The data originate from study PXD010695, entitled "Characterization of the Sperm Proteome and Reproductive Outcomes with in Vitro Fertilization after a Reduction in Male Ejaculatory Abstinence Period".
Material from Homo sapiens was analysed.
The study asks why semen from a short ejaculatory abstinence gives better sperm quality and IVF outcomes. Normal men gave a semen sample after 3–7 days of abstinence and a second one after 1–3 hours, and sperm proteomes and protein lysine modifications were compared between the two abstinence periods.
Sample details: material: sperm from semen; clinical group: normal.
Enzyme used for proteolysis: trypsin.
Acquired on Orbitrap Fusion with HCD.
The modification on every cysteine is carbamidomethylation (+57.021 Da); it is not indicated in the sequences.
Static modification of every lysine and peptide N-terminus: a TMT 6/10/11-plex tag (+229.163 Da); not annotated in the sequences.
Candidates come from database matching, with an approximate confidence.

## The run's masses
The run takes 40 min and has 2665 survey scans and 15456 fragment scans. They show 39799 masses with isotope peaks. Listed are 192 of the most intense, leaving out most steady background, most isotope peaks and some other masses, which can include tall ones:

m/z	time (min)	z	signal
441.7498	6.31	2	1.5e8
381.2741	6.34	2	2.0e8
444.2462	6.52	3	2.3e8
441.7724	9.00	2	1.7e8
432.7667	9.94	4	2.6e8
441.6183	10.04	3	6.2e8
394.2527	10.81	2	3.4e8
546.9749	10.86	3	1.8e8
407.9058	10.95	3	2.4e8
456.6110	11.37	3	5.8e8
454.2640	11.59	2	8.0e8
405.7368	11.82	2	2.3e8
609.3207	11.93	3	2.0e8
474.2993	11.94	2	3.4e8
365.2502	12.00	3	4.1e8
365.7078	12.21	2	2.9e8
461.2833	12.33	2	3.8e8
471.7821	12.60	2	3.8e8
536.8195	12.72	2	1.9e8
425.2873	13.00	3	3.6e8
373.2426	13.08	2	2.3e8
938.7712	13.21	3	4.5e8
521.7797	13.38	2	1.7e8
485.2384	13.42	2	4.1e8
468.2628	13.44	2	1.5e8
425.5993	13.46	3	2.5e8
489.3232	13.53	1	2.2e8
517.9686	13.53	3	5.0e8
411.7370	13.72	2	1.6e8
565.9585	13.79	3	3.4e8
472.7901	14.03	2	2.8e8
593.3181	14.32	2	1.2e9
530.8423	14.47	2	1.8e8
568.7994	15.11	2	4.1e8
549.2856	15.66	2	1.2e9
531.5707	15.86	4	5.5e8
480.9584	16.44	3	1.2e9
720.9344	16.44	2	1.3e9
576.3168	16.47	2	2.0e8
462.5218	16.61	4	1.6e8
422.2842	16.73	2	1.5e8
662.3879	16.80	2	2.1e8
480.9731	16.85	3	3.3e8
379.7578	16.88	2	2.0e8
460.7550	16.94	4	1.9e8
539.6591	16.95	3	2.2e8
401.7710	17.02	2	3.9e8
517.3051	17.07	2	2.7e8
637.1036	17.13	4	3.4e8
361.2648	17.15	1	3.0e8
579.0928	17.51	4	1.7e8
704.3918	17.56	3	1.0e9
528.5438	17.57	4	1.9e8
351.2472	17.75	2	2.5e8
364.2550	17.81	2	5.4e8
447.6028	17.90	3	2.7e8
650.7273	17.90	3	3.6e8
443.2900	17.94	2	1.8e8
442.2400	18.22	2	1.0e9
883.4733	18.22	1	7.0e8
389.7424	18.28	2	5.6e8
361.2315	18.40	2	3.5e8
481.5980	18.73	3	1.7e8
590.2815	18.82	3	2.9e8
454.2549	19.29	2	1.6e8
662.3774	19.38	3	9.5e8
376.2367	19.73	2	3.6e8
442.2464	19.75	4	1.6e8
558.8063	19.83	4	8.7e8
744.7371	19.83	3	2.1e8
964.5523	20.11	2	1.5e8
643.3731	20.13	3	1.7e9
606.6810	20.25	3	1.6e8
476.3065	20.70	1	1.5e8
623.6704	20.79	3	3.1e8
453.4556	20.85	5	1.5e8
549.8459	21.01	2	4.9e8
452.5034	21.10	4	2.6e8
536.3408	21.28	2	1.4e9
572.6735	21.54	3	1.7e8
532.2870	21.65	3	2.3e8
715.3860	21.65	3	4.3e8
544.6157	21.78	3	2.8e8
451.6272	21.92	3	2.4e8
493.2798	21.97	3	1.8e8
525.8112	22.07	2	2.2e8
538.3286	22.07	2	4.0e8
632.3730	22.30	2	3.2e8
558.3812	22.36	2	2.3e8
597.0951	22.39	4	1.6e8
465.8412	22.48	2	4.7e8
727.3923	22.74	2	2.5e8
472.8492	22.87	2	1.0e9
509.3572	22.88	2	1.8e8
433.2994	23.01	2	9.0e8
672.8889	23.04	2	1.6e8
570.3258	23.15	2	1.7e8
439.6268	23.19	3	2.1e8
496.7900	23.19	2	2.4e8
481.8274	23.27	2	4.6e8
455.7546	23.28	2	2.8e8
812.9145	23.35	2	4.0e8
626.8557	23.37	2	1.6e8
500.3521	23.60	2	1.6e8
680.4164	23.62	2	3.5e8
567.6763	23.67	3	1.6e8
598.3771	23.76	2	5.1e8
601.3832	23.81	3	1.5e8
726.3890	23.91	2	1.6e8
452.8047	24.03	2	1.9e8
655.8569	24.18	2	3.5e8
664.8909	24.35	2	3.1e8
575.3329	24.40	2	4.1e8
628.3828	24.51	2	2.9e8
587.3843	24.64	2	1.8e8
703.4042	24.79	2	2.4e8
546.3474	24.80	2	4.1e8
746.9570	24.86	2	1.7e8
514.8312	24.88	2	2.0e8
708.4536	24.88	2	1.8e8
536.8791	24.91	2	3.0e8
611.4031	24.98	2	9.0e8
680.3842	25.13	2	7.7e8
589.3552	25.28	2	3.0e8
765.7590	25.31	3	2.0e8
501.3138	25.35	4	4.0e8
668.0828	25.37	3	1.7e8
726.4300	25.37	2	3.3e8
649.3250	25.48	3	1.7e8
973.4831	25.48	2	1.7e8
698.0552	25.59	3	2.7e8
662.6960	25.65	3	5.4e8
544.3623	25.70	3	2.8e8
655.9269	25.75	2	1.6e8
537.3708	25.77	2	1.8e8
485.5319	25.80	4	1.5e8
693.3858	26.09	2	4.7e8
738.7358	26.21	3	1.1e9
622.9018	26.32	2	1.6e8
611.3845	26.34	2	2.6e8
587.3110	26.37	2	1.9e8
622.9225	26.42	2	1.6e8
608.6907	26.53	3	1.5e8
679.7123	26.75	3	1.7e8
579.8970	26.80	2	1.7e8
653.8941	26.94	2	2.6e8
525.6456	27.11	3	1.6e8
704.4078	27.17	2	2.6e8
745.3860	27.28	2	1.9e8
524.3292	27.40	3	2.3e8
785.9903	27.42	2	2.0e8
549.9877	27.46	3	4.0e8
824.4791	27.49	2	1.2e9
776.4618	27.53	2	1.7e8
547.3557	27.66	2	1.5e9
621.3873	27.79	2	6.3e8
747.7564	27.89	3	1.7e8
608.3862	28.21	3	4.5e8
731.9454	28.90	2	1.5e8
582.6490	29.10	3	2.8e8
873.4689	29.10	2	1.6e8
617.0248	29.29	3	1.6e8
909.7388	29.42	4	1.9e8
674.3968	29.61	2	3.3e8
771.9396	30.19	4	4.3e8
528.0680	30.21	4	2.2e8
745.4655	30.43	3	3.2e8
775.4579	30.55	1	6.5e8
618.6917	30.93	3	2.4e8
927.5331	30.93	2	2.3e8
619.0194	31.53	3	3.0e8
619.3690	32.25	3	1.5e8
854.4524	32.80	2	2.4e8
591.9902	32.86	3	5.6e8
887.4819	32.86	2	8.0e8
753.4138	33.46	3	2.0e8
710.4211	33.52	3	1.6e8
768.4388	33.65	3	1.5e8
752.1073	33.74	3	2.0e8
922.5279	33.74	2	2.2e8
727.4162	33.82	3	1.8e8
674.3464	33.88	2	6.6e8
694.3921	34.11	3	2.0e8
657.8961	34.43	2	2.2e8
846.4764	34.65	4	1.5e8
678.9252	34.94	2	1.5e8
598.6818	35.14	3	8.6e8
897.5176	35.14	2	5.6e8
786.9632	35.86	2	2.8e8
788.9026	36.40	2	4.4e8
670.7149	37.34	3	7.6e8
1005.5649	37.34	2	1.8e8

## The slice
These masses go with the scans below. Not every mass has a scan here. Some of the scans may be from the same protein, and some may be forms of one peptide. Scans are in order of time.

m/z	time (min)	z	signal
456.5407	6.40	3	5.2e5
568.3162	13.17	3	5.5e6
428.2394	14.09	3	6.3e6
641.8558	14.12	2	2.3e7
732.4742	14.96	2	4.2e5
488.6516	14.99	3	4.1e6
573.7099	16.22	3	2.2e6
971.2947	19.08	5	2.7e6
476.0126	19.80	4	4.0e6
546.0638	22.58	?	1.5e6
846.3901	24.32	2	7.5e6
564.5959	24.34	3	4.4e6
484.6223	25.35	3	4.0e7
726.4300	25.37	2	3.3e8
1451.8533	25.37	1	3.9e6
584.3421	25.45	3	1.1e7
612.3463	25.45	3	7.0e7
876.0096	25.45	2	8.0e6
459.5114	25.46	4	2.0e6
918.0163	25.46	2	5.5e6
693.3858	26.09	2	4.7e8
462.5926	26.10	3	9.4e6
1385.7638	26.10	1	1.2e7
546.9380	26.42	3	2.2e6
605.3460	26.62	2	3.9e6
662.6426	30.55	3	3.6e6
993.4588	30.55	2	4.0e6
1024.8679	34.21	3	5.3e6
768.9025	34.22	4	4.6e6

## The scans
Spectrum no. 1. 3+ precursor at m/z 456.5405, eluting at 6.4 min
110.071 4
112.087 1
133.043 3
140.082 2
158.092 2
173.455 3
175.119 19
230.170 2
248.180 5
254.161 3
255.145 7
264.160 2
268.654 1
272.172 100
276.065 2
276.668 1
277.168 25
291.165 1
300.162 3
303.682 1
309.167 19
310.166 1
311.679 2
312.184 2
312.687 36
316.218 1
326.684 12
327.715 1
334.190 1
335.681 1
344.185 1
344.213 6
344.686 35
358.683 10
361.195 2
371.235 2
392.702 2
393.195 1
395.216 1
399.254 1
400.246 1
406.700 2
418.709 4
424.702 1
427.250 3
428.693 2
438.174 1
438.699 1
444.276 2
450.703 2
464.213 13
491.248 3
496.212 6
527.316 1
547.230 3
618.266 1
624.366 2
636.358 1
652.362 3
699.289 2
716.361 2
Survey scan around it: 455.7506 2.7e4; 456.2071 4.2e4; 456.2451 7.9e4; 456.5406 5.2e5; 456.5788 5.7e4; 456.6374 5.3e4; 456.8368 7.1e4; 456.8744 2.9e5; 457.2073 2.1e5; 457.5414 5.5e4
Annotated peaks: none made
Interpretation: none found

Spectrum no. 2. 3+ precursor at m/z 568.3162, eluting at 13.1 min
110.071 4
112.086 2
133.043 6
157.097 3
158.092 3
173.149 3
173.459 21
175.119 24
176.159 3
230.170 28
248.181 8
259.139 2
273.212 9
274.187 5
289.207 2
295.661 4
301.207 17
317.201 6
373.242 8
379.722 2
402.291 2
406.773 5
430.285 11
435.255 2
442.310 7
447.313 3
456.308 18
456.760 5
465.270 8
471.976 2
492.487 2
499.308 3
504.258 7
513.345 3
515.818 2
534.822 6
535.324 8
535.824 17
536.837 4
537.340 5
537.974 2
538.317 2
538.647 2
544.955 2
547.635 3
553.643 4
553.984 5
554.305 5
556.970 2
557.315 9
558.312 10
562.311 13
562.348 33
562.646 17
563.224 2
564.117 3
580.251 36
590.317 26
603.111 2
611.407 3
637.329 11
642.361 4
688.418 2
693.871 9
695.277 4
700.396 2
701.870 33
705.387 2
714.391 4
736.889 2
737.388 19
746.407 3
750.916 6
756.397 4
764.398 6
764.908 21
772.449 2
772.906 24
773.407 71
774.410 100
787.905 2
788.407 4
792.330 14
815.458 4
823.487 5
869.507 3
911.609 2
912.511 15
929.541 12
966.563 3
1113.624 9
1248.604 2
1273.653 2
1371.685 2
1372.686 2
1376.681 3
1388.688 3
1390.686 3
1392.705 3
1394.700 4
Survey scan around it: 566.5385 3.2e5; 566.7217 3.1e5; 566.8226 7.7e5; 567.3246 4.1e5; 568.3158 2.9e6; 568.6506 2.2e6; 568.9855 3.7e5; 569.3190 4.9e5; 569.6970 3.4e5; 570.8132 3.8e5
Annotated peaks: none made
Interpretation: unassigned

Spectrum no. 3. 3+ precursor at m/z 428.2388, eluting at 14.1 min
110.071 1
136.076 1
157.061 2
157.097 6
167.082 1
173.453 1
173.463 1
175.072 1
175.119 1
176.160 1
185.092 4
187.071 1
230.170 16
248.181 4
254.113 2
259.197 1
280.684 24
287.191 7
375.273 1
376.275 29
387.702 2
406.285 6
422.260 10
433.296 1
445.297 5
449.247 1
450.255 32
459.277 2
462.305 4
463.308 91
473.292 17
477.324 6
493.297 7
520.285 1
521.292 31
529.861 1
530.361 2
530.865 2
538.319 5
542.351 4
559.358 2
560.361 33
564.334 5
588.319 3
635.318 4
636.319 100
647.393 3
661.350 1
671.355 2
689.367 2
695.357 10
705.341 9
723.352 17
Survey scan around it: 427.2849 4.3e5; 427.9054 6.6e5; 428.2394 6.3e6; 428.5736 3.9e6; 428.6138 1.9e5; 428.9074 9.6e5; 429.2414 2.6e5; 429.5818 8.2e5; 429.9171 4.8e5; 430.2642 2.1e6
Annotated peaks: 136.076 (imm. Y) | 157.097 (int SP-CO) | 167.082 (int SP-H2O) | 185.092 (int SP) | 187.071 (int AD) | 230.170 (whole tag) | 259.197 (a1+) | 280.684 (y3++) | 287.191 (b1+) | 376.275 (y1+) | 422.260 (a2+) | 445.297 (y2-H2O+) | 450.255 (b2+) | 463.308 (y2+) | 493.297 (a3+) | 521.292 (b3+) | 542.351 (y3-H2O+) | 560.361 (y3+) | 636.319 (b4+) | 647.393 (y4+) | 695.357 (a5+) | 705.341 (b5-H2O+) | 723.352 (b5+)
Interpretation: GYADSPSK
How sure: 0.99
Source protein: Adenylyl cyclase-associated protein 1 (CAP1, Q01518)

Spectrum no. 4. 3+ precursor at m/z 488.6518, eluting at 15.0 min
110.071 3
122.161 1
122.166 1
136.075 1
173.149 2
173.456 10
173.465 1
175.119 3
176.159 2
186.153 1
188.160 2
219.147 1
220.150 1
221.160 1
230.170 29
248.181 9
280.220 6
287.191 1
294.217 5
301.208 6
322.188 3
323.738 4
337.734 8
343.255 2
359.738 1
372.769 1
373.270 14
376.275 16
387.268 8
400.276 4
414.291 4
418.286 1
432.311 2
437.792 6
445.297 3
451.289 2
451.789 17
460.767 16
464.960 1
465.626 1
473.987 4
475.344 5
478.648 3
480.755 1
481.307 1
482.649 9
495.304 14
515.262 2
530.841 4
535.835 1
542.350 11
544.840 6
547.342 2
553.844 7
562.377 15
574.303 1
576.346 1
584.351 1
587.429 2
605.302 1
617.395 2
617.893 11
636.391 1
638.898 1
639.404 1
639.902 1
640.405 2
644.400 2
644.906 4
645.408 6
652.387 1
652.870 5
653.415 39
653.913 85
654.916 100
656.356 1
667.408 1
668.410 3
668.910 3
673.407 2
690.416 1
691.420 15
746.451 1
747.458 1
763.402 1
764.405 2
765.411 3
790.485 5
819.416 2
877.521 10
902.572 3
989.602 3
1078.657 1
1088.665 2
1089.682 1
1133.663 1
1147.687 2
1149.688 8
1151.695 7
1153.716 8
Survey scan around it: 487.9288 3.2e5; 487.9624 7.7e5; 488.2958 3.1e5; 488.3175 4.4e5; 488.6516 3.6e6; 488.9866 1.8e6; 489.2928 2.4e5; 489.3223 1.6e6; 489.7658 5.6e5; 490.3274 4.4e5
Annotated peaks: 230.170 (whole tag) | 294.217 (b1++) | 337.734 (b2++) | 376.275 (y1+) | 387.268 (b3++) | 451.789 (b4++) | 475.344 (y2+) | 482.649 (precursor-H2O+++) | 495.304 (b5++) | 535.835 (b6-H2O++) | 544.840 (b6++) | 562.377 (y3+) | 587.429 (b1+) | 673.407 (y4-H2O+) | 691.420 (y4+) | 790.485 (y5+) | 877.521 (y6+) | 902.572 (b4+) | 989.602 (b5+) | 1088.665 (b6+)
Interpretation: KSVESVK
How sure: 0.99
Source protein: Calcium-binding tyrosine phosphorylation-regulated protein (CABYR, O75952)

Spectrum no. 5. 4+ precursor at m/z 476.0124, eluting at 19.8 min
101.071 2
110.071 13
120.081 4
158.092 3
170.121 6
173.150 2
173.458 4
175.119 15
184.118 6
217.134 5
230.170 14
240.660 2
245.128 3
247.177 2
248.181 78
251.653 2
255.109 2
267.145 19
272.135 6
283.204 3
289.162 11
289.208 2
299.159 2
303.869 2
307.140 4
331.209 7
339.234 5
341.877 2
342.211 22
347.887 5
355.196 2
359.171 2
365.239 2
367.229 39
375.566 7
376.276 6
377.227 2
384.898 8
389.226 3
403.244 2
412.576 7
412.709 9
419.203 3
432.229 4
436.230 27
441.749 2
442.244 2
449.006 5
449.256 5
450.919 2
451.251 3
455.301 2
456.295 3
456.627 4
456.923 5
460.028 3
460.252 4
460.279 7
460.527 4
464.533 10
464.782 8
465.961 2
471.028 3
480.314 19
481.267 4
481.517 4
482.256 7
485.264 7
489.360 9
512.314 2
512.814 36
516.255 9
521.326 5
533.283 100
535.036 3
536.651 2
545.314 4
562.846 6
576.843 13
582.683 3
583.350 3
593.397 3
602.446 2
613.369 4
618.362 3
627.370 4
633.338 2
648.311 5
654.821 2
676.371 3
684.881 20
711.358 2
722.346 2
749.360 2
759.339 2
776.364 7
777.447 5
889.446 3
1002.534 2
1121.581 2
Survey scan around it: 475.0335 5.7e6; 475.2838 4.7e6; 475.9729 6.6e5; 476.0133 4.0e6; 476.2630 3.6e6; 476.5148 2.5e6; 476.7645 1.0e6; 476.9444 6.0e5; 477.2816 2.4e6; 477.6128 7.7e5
Annotated peaks: none made
Interpretation: unknown

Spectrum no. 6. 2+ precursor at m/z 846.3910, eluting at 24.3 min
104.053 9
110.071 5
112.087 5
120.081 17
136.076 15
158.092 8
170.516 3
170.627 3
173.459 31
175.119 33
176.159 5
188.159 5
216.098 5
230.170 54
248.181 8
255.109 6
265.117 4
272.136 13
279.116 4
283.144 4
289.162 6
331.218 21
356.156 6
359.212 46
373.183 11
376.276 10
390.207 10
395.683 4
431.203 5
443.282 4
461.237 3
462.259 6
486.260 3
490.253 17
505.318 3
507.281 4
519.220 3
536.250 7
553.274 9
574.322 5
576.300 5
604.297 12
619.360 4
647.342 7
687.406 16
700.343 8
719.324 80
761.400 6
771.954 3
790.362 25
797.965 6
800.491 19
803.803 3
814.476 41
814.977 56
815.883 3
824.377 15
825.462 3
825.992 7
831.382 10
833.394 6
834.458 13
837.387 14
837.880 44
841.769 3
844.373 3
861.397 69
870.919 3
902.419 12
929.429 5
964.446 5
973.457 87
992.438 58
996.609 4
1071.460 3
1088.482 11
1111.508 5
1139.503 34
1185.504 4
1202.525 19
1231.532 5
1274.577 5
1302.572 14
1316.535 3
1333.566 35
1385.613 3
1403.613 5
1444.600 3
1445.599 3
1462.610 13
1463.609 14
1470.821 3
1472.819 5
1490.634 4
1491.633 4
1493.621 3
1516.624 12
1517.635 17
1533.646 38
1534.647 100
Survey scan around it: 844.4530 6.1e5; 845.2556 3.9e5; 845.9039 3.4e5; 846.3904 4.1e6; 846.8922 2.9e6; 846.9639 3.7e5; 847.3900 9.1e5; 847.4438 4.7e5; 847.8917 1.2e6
Annotated peaks: 104.053 (imm. M) | 112.087 (imm. R-NH3) | 120.081 (imm. F) | 136.076 (imm. Y) | 158.092 (y1-NH3+) | 175.119 (y1+) | 216.098 (int TN) | 230.170 (whole tag) | 265.117 (int YT) | 272.136 (y2-NH3+) | 279.116 (int MF) | 289.162 (y2+) | 331.218 (a1+) | 359.212 (b1+) | 373.183 (y3-NH3+) | 390.207 (y3+) | 462.259 (a2+) | 490.253 (b2+) | 536.250 (y4-NH3+) | 553.274 (y4+) | 576.300 (a3+) | 604.297 (b3+) | 700.343 (y5+) | 719.324 (b4+) | 790.362 (b5+) | 831.382 (y6+) | 837.387 (precursor-H2O++) | 837.880 (precursor-NH3++) | 844.373 (b6-NH3+) | 861.397 (b6+) | 902.419 (y7+) | 964.446 (a7+) | 973.457 (y8+) | 992.438 (b7+) | 1071.460 (y9-NH3+) | 1088.482 (y9+) | 1111.508 (a8+) | 1139.503 (b8+) | 1185.504 (y10-NH3+) | 1202.525 (y10+) | 1274.577 (a9+) | 1302.572 (b9+) | 1316.535 (y11-NH3+) | 1333.566 (y11+) | 1385.613 (b10-H2O+) | 1403.613 (b10+)
Interpretation: EMNDAAMFYTNR
How sure: 0.99
Source protein: Adenylyl cyclase-associated protein 1 (CAP1, Q01518)

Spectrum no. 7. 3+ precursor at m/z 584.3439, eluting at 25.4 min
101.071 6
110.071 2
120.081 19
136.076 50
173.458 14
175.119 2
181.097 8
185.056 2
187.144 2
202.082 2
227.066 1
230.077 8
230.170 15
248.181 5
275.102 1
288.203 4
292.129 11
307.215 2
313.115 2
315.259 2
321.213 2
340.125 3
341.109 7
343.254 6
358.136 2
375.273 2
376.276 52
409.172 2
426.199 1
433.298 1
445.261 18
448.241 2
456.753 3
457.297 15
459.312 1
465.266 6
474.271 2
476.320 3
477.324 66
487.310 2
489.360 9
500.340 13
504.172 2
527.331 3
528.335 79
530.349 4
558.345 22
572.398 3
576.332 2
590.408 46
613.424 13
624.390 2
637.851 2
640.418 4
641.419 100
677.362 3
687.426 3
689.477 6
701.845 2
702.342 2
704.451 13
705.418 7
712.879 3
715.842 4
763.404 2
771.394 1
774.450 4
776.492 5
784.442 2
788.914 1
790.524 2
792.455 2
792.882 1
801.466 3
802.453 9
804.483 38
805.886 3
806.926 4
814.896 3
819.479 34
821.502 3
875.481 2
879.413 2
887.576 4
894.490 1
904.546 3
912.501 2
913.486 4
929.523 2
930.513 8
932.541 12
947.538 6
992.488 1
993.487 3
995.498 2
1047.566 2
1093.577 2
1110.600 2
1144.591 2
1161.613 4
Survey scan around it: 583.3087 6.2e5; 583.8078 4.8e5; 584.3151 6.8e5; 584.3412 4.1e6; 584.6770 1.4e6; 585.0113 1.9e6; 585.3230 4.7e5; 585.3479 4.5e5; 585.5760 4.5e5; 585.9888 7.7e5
Annotated peaks: 101.071 (imm. Q) | 136.076 (imm. Y) | 202.082 (int N[+0.9840]N-CO) | 230.077 (int N[+0.9840]N) | 230.170 (whole tag) | 292.129 (int YQ) | 315.259 (a1+) | 343.254 (b1+) | 358.136 (int QN[+0.9840]N) | 376.276 (y1+) | 457.297 (b2+) | 459.312 (y2-H2O+) | 465.266 (y6-H2O++) | 474.271 (y6++) | 477.324 (y2+) | 500.340 (a3+) | 528.335 (b3+) | 572.398 (y3-H2O+) | 590.408 (y3+) | 613.424 (a4+) | 624.390 (b4-NH3+) | 641.419 (b4+) | 687.426 (y4-NH3+) | 704.451 (y4+) | 776.492 (a5+) | 801.466 (y5-H2O+) | 802.453 (y5-NH3+) | 804.483 (b5+) | 819.479 (y5+) | 904.546 (a6+) | 929.523 (y6-H2O+) | 930.513 (y6-NH3+) | 932.541 (b6+) | 947.538 (y6+) | 1047.566 (b7+) | 1093.577 (y7-NH3+) | 1110.600 (y7+) | 1144.591 (b8-NH3+) | 1161.613 (b8+)
Interpretation: LNAIYQN[+0.9840]NLTK
How sure: 0.98
Source protein: Glutathione reductase, mitochondrial (GSR, P00390)

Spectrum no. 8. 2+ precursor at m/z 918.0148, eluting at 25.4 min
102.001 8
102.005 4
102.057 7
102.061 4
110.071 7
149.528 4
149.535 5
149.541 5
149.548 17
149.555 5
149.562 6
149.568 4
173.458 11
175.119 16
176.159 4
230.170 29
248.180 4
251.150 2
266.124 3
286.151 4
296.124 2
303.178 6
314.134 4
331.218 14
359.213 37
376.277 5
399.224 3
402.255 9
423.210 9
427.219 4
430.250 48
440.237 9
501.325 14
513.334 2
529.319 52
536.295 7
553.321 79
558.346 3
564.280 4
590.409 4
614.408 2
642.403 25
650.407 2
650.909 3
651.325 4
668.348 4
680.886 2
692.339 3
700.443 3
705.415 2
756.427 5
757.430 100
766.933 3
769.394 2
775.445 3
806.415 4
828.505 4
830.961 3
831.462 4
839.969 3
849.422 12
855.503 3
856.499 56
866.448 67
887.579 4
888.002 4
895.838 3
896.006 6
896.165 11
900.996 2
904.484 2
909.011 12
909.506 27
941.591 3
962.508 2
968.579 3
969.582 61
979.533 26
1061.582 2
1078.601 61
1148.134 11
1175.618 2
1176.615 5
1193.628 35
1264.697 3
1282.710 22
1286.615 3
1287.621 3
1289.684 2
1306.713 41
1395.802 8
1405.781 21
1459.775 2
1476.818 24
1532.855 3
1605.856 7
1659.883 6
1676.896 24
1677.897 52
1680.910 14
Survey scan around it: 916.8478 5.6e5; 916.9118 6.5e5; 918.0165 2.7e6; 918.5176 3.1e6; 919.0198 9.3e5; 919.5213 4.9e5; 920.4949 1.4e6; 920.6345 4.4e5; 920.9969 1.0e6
Annotated peaks: 110.071 (imm. H) | 175.119 (y1+) | 230.170 (whole tag) | 251.150 (int IH) | 266.124 (int HQ) | 286.151 (y2-NH3+) | 296.124 (int PTD-H2O) | 303.178 (y2+) | 314.134 (int PTD) | 331.218 (a1+) | 359.213 (b1+) | 399.224 (int AVLD) | 402.255 (a2+) | 423.210 (y3-NH3+) | 427.219 (int IPTD) | 430.250 (b2+) | 440.237 (y3+) | 501.325 (a3+) | 529.319 (b3+) | 536.295 (y4-NH3+) | 553.321 (y4+) | 564.280 (int PTDIH) | 614.408 (a4+) | 642.403 (b4+) | 651.325 (y5-NH3+) | 668.348 (y5+) | 692.339 (int PTDIHQ) | 757.430 (b5+) | 766.933 (b12++) | 769.394 (y6+) | 828.505 (a6+) | 830.961 (b13++) | 831.462 (b13++ M+1) | 849.422 (y7-NH3+) | 856.499 (b6+) | 866.448 (y7+) | 909.011 (precursor-H2O++) | 909.506 (precursor-NH3++) | 941.591 (a7+) | 962.508 (y8-NH3+) | 969.582 (b7+) | 979.533 (y8+) | 1061.582 (y9-NH3+) | 1078.601 (y9+) | 1175.618 (y10-H2O+) | 1193.628 (y10+) | 1264.697 (b10-H2O+) | 1282.710 (b10+) | 1289.684 (y11-NH3+) | 1306.713 (y11+) | 1395.802 (b11+) | 1405.781 (y12+) | 1476.818 (y13+) | 1532.855 (b12+)
Interpretation: EAVLDVIPTDIHQR
How sure: 0.99
Source protein: Fructose-1,6-bisphosphatase 1 (FBP1, P09467)

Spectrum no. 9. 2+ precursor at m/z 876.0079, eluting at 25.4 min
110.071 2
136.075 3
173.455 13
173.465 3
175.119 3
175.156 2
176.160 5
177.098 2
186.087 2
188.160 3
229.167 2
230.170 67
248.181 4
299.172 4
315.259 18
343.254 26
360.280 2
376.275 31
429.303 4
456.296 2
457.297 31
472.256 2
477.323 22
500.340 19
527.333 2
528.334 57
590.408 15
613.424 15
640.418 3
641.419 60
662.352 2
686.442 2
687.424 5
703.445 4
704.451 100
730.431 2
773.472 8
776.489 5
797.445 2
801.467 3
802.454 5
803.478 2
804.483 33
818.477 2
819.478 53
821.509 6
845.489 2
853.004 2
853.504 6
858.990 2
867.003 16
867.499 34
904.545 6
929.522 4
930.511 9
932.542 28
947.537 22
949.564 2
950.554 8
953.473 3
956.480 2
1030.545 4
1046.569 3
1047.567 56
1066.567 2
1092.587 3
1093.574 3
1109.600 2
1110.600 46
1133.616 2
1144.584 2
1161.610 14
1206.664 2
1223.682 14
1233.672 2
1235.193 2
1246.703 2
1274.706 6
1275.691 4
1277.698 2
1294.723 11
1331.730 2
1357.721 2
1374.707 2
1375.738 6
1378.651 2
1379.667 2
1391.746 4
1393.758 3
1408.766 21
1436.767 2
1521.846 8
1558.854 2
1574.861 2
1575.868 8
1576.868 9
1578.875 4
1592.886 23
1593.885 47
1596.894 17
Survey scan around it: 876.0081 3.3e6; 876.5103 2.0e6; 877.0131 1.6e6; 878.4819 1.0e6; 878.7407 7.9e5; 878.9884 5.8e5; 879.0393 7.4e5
The same neutral mass as scan 7, in a different charge state and at about the same time. The peaks in common include scan 7's b8+, y1+, y2+, y3+, y4+, y5+, y6+ and y7+.
Annotated peaks: 136.075 (imm. Y) | 186.087 (int NA) | 230.170 (whole tag) | 299.172 (int NAI) | 315.259 (a1+) | 343.254 (b1+) | 376.275 (y1+) | 429.303 (a2+) | 457.297 (b2+) | 477.323 (y2+) | 500.340 (a3+) | 528.334 (b3+) | 590.408 (y3+) | 613.424 (a4+) | 641.419 (b4+) | 686.442 (y4-H2O+) | 687.424 (y4-NH3+) | 704.451 (y4+) | 776.489 (a5+) | 801.467 (y5-H2O+) | 802.454 (y5-NH3+) | 804.483 (b5+) | 819.478 (y5+) | 867.003 (precursor-H2O++) | 867.499 (precursor-NH3++) | 904.545 (a6+) | 929.522 (y6-H2O+) | 930.511 (y6-NH3+) | 932.542 (b6+) | 947.537 (y6+) | 1030.545 (b7-NH3+) | 1047.567 (b7+) | 1092.587 (y7-H2O+) | 1093.574 (y7-NH3+) | 1110.600 (y7+) | 1133.616 (a8+) | 1144.584 (b8-NH3+) | 1161.610 (b8+) | 1206.664 (y8-NH3+) | 1223.682 (y8+) | 1246.703 (a9+) | 1274.706 (b9+) | 1277.698 (y9-NH3+) | 1294.723 (y9+) | 1357.721 (b10-H2O+) | 1375.738 (b10+) | 1391.746 (y10-NH3+) | 1408.766 (y10+)
Interpretation: LNAIYQN[+0.9840]NLTK
How sure: 0.99
Source protein: Glutathione reductase, mitochondrial (GSR, P00390)

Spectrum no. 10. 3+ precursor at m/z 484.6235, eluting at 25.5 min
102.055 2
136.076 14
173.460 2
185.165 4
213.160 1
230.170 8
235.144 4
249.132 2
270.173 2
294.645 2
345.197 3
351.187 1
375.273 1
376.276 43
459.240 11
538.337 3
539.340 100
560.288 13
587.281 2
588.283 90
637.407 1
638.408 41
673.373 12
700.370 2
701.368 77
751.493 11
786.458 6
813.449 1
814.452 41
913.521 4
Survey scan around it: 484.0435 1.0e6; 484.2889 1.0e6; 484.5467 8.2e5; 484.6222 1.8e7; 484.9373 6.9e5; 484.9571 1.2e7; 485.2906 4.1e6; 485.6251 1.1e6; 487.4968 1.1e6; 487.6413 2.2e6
Annotated peaks: 102.055 (imm. E) | 136.076 (imm. Y) | 185.165 (int LV-CO) | 213.160 (int LV) | 230.170 (whole tag) | 270.173 (y2++) | 345.197 (b1+) | 376.276 (y1+) | 459.240 (b2+) | 539.340 (y2+) | 560.288 (a3+) | 588.283 (b3+) | 638.408 (y3+) | 673.373 (a4+) | 701.368 (b4+) | 751.493 (y4+) | 786.458 (a5+) | 814.452 (b5+) | 913.521 (b6+)
Interpretation: DNELLVYK
How sure: 0.99
Source protein: Serum amyloid P-component (APCS, P02743)

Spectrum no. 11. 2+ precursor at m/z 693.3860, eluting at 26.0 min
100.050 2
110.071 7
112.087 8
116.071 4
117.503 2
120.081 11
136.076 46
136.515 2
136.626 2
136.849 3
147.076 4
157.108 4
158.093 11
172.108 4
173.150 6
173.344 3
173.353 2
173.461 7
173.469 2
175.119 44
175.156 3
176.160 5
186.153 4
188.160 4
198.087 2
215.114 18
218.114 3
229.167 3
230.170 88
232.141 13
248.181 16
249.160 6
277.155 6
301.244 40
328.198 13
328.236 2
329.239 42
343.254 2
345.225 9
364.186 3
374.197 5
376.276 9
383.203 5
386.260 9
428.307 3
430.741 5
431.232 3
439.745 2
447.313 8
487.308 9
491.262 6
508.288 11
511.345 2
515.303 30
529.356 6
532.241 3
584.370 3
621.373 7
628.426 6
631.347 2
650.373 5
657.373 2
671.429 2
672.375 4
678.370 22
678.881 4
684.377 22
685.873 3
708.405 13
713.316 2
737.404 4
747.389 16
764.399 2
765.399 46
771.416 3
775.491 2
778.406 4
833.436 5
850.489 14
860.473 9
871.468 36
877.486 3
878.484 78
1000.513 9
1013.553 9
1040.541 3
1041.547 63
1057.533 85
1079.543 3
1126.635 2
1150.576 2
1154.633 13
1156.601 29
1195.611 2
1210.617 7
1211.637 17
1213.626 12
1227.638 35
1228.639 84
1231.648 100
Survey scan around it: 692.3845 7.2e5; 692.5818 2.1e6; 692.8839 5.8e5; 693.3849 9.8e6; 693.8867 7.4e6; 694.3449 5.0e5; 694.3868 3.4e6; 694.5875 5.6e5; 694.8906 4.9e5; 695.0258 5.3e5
Annotated peaks: 112.087 (imm. R-NH3) | 136.076 (imm. Y) | 157.108 (y1-H2O+) | 158.093 (y1-NH3+) | 175.119 (y1+) | 215.114 (y2-NH3+) | 230.170 (whole tag) | 232.141 (y2+) | 249.160 (int LY-CO) | 277.155 (int LY) | 301.244 (a1+) | 328.198 (y3-NH3+) | 329.239 (b1+) | 345.225 (y3+) | 364.186 (int YSL) | 386.260 (b2+) | 487.308 (a3+) | 491.262 (y4-NH3+) | 508.288 (y4+) | 515.303 (b3+) | 621.373 (y5+) | 650.373 (a4+) | 678.370 (b4+) | 684.377 (precursor-H2O++) | 708.405 (y6+) | 737.404 (a5+) | 747.389 (b5-H2O+) | 765.399 (b5+) | 850.489 (a6+) | 860.473 (b6-H2O+) | 871.468 (y7+) | 878.484 (b6+) | 1000.513 (y8+) | 1013.553 (a7+) | 1041.547 (b7+) | 1057.533 (y9+) | 1126.635 (a8+) | 1154.633 (b8+)
Interpretation: VGEYSLYIGR
How sure: 0.99
Source protein: Serum amyloid P-component (APCS, P02743)

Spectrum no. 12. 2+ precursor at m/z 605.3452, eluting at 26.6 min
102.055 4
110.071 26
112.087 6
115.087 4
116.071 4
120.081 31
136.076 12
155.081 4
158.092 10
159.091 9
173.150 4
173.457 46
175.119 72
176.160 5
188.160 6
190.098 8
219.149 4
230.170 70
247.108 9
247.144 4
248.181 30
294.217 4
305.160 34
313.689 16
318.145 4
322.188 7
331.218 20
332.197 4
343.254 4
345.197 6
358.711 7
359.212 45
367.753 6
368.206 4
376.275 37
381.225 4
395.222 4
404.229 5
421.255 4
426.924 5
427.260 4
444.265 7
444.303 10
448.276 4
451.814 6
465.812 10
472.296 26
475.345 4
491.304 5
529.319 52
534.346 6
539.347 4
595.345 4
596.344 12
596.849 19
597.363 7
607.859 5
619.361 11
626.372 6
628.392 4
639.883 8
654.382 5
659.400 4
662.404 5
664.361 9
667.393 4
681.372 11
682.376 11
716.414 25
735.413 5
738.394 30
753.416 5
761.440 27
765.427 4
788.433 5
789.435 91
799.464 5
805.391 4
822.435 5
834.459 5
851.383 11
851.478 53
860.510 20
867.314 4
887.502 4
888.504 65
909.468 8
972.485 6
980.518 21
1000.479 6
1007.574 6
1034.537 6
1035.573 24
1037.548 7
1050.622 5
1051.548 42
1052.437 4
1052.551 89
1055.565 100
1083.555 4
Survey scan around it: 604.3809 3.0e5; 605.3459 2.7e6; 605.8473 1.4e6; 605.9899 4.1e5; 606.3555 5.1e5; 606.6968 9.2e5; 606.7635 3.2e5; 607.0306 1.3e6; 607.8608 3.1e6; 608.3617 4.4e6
Annotated peaks: 102.055 (imm. E) | 112.087 (imm. R-NH3) | 120.081 (imm. F) | 136.076 (imm. Y) | 155.081 (int GP) | 158.092 (y1-NH3+) | 175.119 (y1+) | 219.149 (int VF-CO) | 230.170 (whole tag) | 247.144 (int VF) | 305.160 (y2-NH3+) | 318.145 (int GPY) | 322.188 (y2+) | 331.218 (a1+) | 359.212 (b1+) | 404.229 (y3-NH3+) | 421.255 (y3+) | 444.303 (a2+) | 472.296 (b2+) | 529.319 (b3+) | 596.344 (precursor-H2O++) | 626.372 (b4+) | 681.372 (y5+) | 738.394 (y6+) | 761.440 (a5+) | 789.435 (b5+) | 834.459 (y7-NH3+) | 851.478 (y7+) | 860.510 (a6+) | 888.504 (b6+) | 1007.574 (a7+) | 1035.573 (b7+)
Interpretation: ELGPYVFR
How sure: 0.99
Source protein: Regulator of G-protein signaling 22 (RGS22, Q8NE09)

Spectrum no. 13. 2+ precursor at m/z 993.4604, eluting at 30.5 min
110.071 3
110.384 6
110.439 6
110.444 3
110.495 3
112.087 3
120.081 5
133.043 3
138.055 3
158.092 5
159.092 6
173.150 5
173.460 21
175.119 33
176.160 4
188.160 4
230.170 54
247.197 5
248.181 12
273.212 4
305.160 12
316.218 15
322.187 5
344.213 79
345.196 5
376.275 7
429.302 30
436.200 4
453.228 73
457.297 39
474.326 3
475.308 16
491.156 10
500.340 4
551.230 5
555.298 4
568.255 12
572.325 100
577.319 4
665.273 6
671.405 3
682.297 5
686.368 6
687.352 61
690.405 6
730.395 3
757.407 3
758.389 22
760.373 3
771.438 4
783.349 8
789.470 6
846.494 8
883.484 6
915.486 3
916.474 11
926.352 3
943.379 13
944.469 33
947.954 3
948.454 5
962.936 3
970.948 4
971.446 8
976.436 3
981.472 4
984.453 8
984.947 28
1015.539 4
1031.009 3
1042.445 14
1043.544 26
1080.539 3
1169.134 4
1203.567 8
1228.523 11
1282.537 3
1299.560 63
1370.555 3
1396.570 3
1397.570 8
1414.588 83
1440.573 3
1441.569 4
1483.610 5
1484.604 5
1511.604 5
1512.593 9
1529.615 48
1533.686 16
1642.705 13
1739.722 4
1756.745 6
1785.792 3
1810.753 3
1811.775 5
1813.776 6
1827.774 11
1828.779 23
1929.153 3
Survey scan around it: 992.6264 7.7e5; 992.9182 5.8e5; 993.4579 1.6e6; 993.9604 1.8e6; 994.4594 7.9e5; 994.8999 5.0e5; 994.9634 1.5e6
Annotated peaks: 112.087 (imm. R-NH3) | 120.081 (imm. F) | 133.043 (imm. C(cam)) | 158.092 (y1-NH3+) | 159.092 (imm. W) | 175.119 (y1+) | 230.170 (whole tag) | 305.160 (y2-NH3+) | 316.218 (a1+) | 322.187 (y2+) | 344.213 (b1+) | 429.302 (a2+) | 436.200 (y3-NH3+) | 453.228 (y3+) | 457.297 (b2+) | 491.156 (int CTND) | 551.230 (y4-NH3+) | 555.298 (b3-NH3+) | 568.255 (y4+) | 572.325 (b3+) | 665.273 (y5-NH3+) | 682.297 (y5+) | 687.352 (b4+) | 730.395 (a5+) | 758.389 (b5+) | 783.349 (y6+) | 916.474 (a6+) | 926.352 (y7-NH3+) | 943.379 (y7+) | 944.469 (b6+) | 984.453 (precursor-H2O++) | 984.947 (precursor-NH3++) | 1015.539 (a7+) | 1042.445 (y8+) | 1043.544 (b7+) | 1203.567 (b8+) | 1228.523 (y9+) | 1282.537 (y10-NH3+) | 1299.560 (y10+) | 1396.570 (y11-H2O+) | 1397.570 (y11-NH3+) | 1414.588 (y11+) | 1511.604 (y12-H2O+) | 1512.593 (y12-NH3+) | 1529.615 (y12+) | 1533.686 (b11+) | 1642.705 (y13+)
Interpretation: NIN[+0.9840]DAWVCTNDMFR
How sure: 0.99
Source protein: Nuclear transport factor 2 (NUTF2, P61970)

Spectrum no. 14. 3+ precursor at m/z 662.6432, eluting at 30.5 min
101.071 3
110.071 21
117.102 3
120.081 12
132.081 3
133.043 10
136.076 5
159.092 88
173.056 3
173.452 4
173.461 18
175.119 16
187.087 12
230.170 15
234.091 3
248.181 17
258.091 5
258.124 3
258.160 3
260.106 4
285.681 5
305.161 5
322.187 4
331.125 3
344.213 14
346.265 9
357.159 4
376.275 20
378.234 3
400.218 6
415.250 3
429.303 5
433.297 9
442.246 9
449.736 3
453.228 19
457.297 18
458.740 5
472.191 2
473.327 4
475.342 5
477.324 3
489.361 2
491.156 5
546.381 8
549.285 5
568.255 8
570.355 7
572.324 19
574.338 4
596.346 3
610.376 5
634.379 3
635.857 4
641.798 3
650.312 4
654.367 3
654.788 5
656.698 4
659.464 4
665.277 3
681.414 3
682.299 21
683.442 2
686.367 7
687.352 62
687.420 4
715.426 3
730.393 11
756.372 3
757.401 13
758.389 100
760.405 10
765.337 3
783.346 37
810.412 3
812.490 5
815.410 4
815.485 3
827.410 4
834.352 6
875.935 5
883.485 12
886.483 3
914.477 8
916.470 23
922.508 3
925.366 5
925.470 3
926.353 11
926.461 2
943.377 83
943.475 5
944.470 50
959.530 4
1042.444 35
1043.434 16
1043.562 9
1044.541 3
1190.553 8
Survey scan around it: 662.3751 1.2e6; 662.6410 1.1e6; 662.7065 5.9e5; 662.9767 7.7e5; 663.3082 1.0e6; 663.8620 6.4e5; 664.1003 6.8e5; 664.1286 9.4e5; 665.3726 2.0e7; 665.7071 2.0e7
The same neutral mass as scan 13, in a different charge state and at about the same time. Recurring here: scan 13's y1+, y2+, y3+, y4+, y5+, y6+, y7+ and y8+.
Annotated peaks: 120.081 (imm. F) | 133.043 (imm. C(cam)) | 159.092 (imm. W) | 175.119 (y1+) | 230.170 (whole tag) | 258.124 (int AW) | 260.106 (int VC) | 305.161 (y2-NH3+) | 322.187 (y2+) | 331.125 (int TND) | 344.213 (b1+) | 429.303 (a2+) | 453.228 (y3+) | 457.297 (b2+) | 472.191 (y7++) | 491.156 (int CTND) | 568.255 (y4+) | 572.324 (b3+) | 665.277 (y5-NH3+) | 682.299 (y5+) | 687.352 (b4+) | 730.393 (a5+) | 758.389 (b5+) | 765.337 (y6-H2O+) | 783.346 (y6+) | 916.470 (a6+) | 925.366 (y7-H2O+) | 926.353 (y7-NH3+) | 926.461 (b6-H2O+) | 943.377 (y7+) | 944.470 (b6+) | 1042.444 (y8+)
Interpretation: NIN[+0.9840]DAWVCTNDMFR
How sure: 0.99
Source protein: Nuclear transport factor 2 (NUTF2, P61970)

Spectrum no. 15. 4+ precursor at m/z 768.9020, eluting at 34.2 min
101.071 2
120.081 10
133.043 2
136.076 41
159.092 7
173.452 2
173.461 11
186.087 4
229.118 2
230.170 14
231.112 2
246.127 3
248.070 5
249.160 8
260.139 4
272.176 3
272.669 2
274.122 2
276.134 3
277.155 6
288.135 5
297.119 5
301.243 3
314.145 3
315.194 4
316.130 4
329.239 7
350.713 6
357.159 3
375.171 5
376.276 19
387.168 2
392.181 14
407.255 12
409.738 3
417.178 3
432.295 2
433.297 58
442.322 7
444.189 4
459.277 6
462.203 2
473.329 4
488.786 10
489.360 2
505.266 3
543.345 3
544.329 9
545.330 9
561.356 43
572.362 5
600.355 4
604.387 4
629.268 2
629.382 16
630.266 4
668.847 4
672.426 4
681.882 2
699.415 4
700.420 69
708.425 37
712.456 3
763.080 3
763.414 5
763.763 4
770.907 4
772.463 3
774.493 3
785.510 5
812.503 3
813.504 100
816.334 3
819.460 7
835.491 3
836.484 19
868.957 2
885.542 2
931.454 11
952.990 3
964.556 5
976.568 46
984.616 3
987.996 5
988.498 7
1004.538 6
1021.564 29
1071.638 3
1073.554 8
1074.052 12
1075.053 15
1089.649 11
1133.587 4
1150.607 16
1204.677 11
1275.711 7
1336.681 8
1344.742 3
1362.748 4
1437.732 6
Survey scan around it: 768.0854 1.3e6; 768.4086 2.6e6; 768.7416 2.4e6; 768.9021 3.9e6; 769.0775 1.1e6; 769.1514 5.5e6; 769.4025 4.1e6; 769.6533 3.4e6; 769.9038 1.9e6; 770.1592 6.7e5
Annotated peaks: 101.071 (imm. Q) | 120.081 (imm. F) | 133.043 (imm. C(cam)) | 136.076 (imm. Y) | 159.092 (imm. W) | 186.087 (int GQ) | 229.118 (int ID) | 230.170 (whole tag) | 246.127 (int CL-CO) | 248.070 (int SC) | 249.160 (int IY-CO) | 260.139 (int TW-CO) | 272.669 (y3-NH3++) | 274.122 (int CL) | 276.134 (int QF) | 277.155 (int IY) | 288.135 (int TW) | 314.145 (int GQQ) | 316.130 (int WE) | 357.159 (int CLT-H2O) | 375.171 (int CLT) | 376.276 (y1+) | 392.181 (int YID) | 417.178 (int TWE) | 433.297 (y2+) | 459.277 (b2+) | 462.203 (int SCLT) | 505.266 (int IYID) | 543.345 (y3-H2O+) | 544.329 (y3-NH3+) | 561.356 (y3+) | 572.362 (b3+) | 629.382 (b4+) | 668.847 (y9++) | 672.426 (a5+) | 700.420 (b5+) | 708.425 (y4+) | 785.510 (a6+) | 813.504 (b6+) | 819.460 (y5-NH3+) | 836.484 (y5+) | 976.568 (b7+) | 1004.538 (y7-NH3+) | 1021.564 (y7+) | 1071.638 (b8-H2O+) | 1089.649 (b8+) | 1133.587 (y8-NH3+) | 1150.607 (y8+) | 1204.677 (b9+) | 1275.711 (b10+) | 1336.681 (y9+) | 1344.742 (b11-H2O+) | 1362.748 (b11+) | 1437.732 (y10+)
Interpretation: TQLGAIYIDASCLTWEGQQFQGK
How sure: 0.99
Source protein: Nuclear transport factor 2 (NUTF2, P61970)

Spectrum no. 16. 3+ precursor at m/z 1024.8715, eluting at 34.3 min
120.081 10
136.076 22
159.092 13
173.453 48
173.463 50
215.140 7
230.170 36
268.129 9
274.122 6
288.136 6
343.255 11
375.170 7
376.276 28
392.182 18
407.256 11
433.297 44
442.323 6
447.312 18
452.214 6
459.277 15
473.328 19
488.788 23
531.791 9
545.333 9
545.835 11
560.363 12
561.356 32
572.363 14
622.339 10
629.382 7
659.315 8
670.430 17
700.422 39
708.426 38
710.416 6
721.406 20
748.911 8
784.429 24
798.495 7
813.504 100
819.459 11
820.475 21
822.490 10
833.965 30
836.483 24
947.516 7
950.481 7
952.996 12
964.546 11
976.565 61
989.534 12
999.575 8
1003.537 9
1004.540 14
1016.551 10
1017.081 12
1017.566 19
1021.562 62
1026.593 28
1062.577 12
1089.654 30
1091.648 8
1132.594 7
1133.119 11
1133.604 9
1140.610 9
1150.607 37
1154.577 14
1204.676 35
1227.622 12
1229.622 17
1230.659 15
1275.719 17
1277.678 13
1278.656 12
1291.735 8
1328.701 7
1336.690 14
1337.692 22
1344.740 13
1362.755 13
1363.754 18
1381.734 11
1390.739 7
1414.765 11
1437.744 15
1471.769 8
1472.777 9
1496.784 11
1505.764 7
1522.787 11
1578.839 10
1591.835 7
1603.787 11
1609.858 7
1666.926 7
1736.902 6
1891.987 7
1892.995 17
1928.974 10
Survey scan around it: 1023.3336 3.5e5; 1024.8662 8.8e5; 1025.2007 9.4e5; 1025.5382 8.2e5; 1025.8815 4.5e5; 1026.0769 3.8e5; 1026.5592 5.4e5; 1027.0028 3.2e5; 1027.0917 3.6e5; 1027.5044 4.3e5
Same neutral mass as scan 15, at another charge and at about the same time. The peaks in common include that scan's y2+, y3+, y4+, y5+, y7+, y8+, y9+ and y10+.
Annotated peaks: 120.081 (imm. F) | 136.076 (imm. Y) | 159.092 (imm. W) | 215.140 (int LT) | 230.170 (whole tag) | 274.122 (int CL) | 288.136 (int TW) | 375.170 (int CLT) | 376.276 (y1+) | 392.182 (int YID) | 433.297 (y2+) | 459.277 (b2+) | 561.356 (y3+) | 572.363 (b3+) | 629.382 (b4+) | 700.422 (b5+) | 708.426 (y4+) | 813.504 (b6+) | 819.459 (y5-NH3+) | 836.483 (y5+) | 947.516 (y6-NH3+) | 964.546 (y6+) | 976.565 (b7+) | 1004.540 (y7-NH3+) | 1021.562 (y7+) | 1089.654 (b8+) | 1132.594 (y8-H2O+) | 1133.604 (y8-H2O+ M+1) | 1150.607 (y8+) | 1204.676 (b9+) | 1275.719 (b10+) | 1336.690 (y9+) | 1337.692 (y9+ M+1) | 1344.740 (b11-H2O+) | 1362.755 (b11+) | 1363.754 (b11+ M+1) | 1437.744 (y10+) | 1505.764 (b12-NH3+) | 1522.787 (b12+) | 1736.902 (b14+)
Interpretation: TQLGAIYIDASCLTWEGQQFQGK
How sure: 0.99
Source protein: Nuclear transport factor 2 (NUTF2, P61970)

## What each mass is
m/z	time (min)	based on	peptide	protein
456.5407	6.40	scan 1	unknown	-
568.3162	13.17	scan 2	unknown	-
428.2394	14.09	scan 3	GYADSPSK	CAP1
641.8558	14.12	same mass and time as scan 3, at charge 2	GYADSPSK	CAP1
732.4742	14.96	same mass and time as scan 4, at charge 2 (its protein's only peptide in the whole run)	KSVESVK	CABYR (rests on one peptide)
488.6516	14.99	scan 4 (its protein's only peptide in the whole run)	KSVESVK	CABYR (rests on one peptide)
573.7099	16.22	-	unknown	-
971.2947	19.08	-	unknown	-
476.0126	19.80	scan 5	unknown	-
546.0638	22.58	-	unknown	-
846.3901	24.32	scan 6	EMNDAAMFYTNR	CAP1
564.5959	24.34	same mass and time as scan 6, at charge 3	EMNDAAMFYTNR	CAP1
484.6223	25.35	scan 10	DNELLVYK	APCS
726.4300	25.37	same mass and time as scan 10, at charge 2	DNELLVYK	APCS
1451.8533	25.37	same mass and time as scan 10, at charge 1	DNELLVYK	APCS
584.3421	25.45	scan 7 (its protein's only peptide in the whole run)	LNAIYQN[+0.9840]NLTK	GSR (rests on one peptide)
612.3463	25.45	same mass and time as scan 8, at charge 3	EAVLDVIPTDIHQR	FBP1
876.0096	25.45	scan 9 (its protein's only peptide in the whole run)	LNAIYQN[+0.9840]NLTK	GSR (rests on one peptide)
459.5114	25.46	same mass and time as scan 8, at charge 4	EAVLDVIPTDIHQR	FBP1
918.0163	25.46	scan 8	EAVLDVIPTDIHQR	FBP1
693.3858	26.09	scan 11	VGEYSLYIGR	APCS
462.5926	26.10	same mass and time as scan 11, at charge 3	VGEYSLYIGR	APCS
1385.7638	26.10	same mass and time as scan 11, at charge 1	VGEYSLYIGR	APCS
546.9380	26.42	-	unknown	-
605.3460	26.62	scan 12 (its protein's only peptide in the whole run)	ELGPYVFR	RGS22 (rests on one peptide)
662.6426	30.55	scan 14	NIN[+0.9840]DAWVCTNDMFR	NUTF2
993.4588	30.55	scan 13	NIN[+0.9840]DAWVCTNDMFR	NUTF2
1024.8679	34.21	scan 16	TQLGAIYIDASCLTWEGQQFQGK	NUTF2
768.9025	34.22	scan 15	TQLGAIYIDASCLTWEGQQFQGK	NUTF2

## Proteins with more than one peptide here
- Scans 3 and 6: 2 peptides of Adenylyl cyclase-associated protein 1 (CAP1, Q01518). These scans cover residues 30-37 and 156-167 of its 475 residues.
- Scans 10 and 11: 2 peptides of Serum amyloid P-component (APCS, P02743). These scans cover residues 77-84 and 87-96 of its 223 residues.
- Scans 13, 14, 15 and 16: 2 peptides of Nuclear transport factor 2 (NUTF2, P61970). These scans cover residues 27-49 and 107-120 of its 127 residues.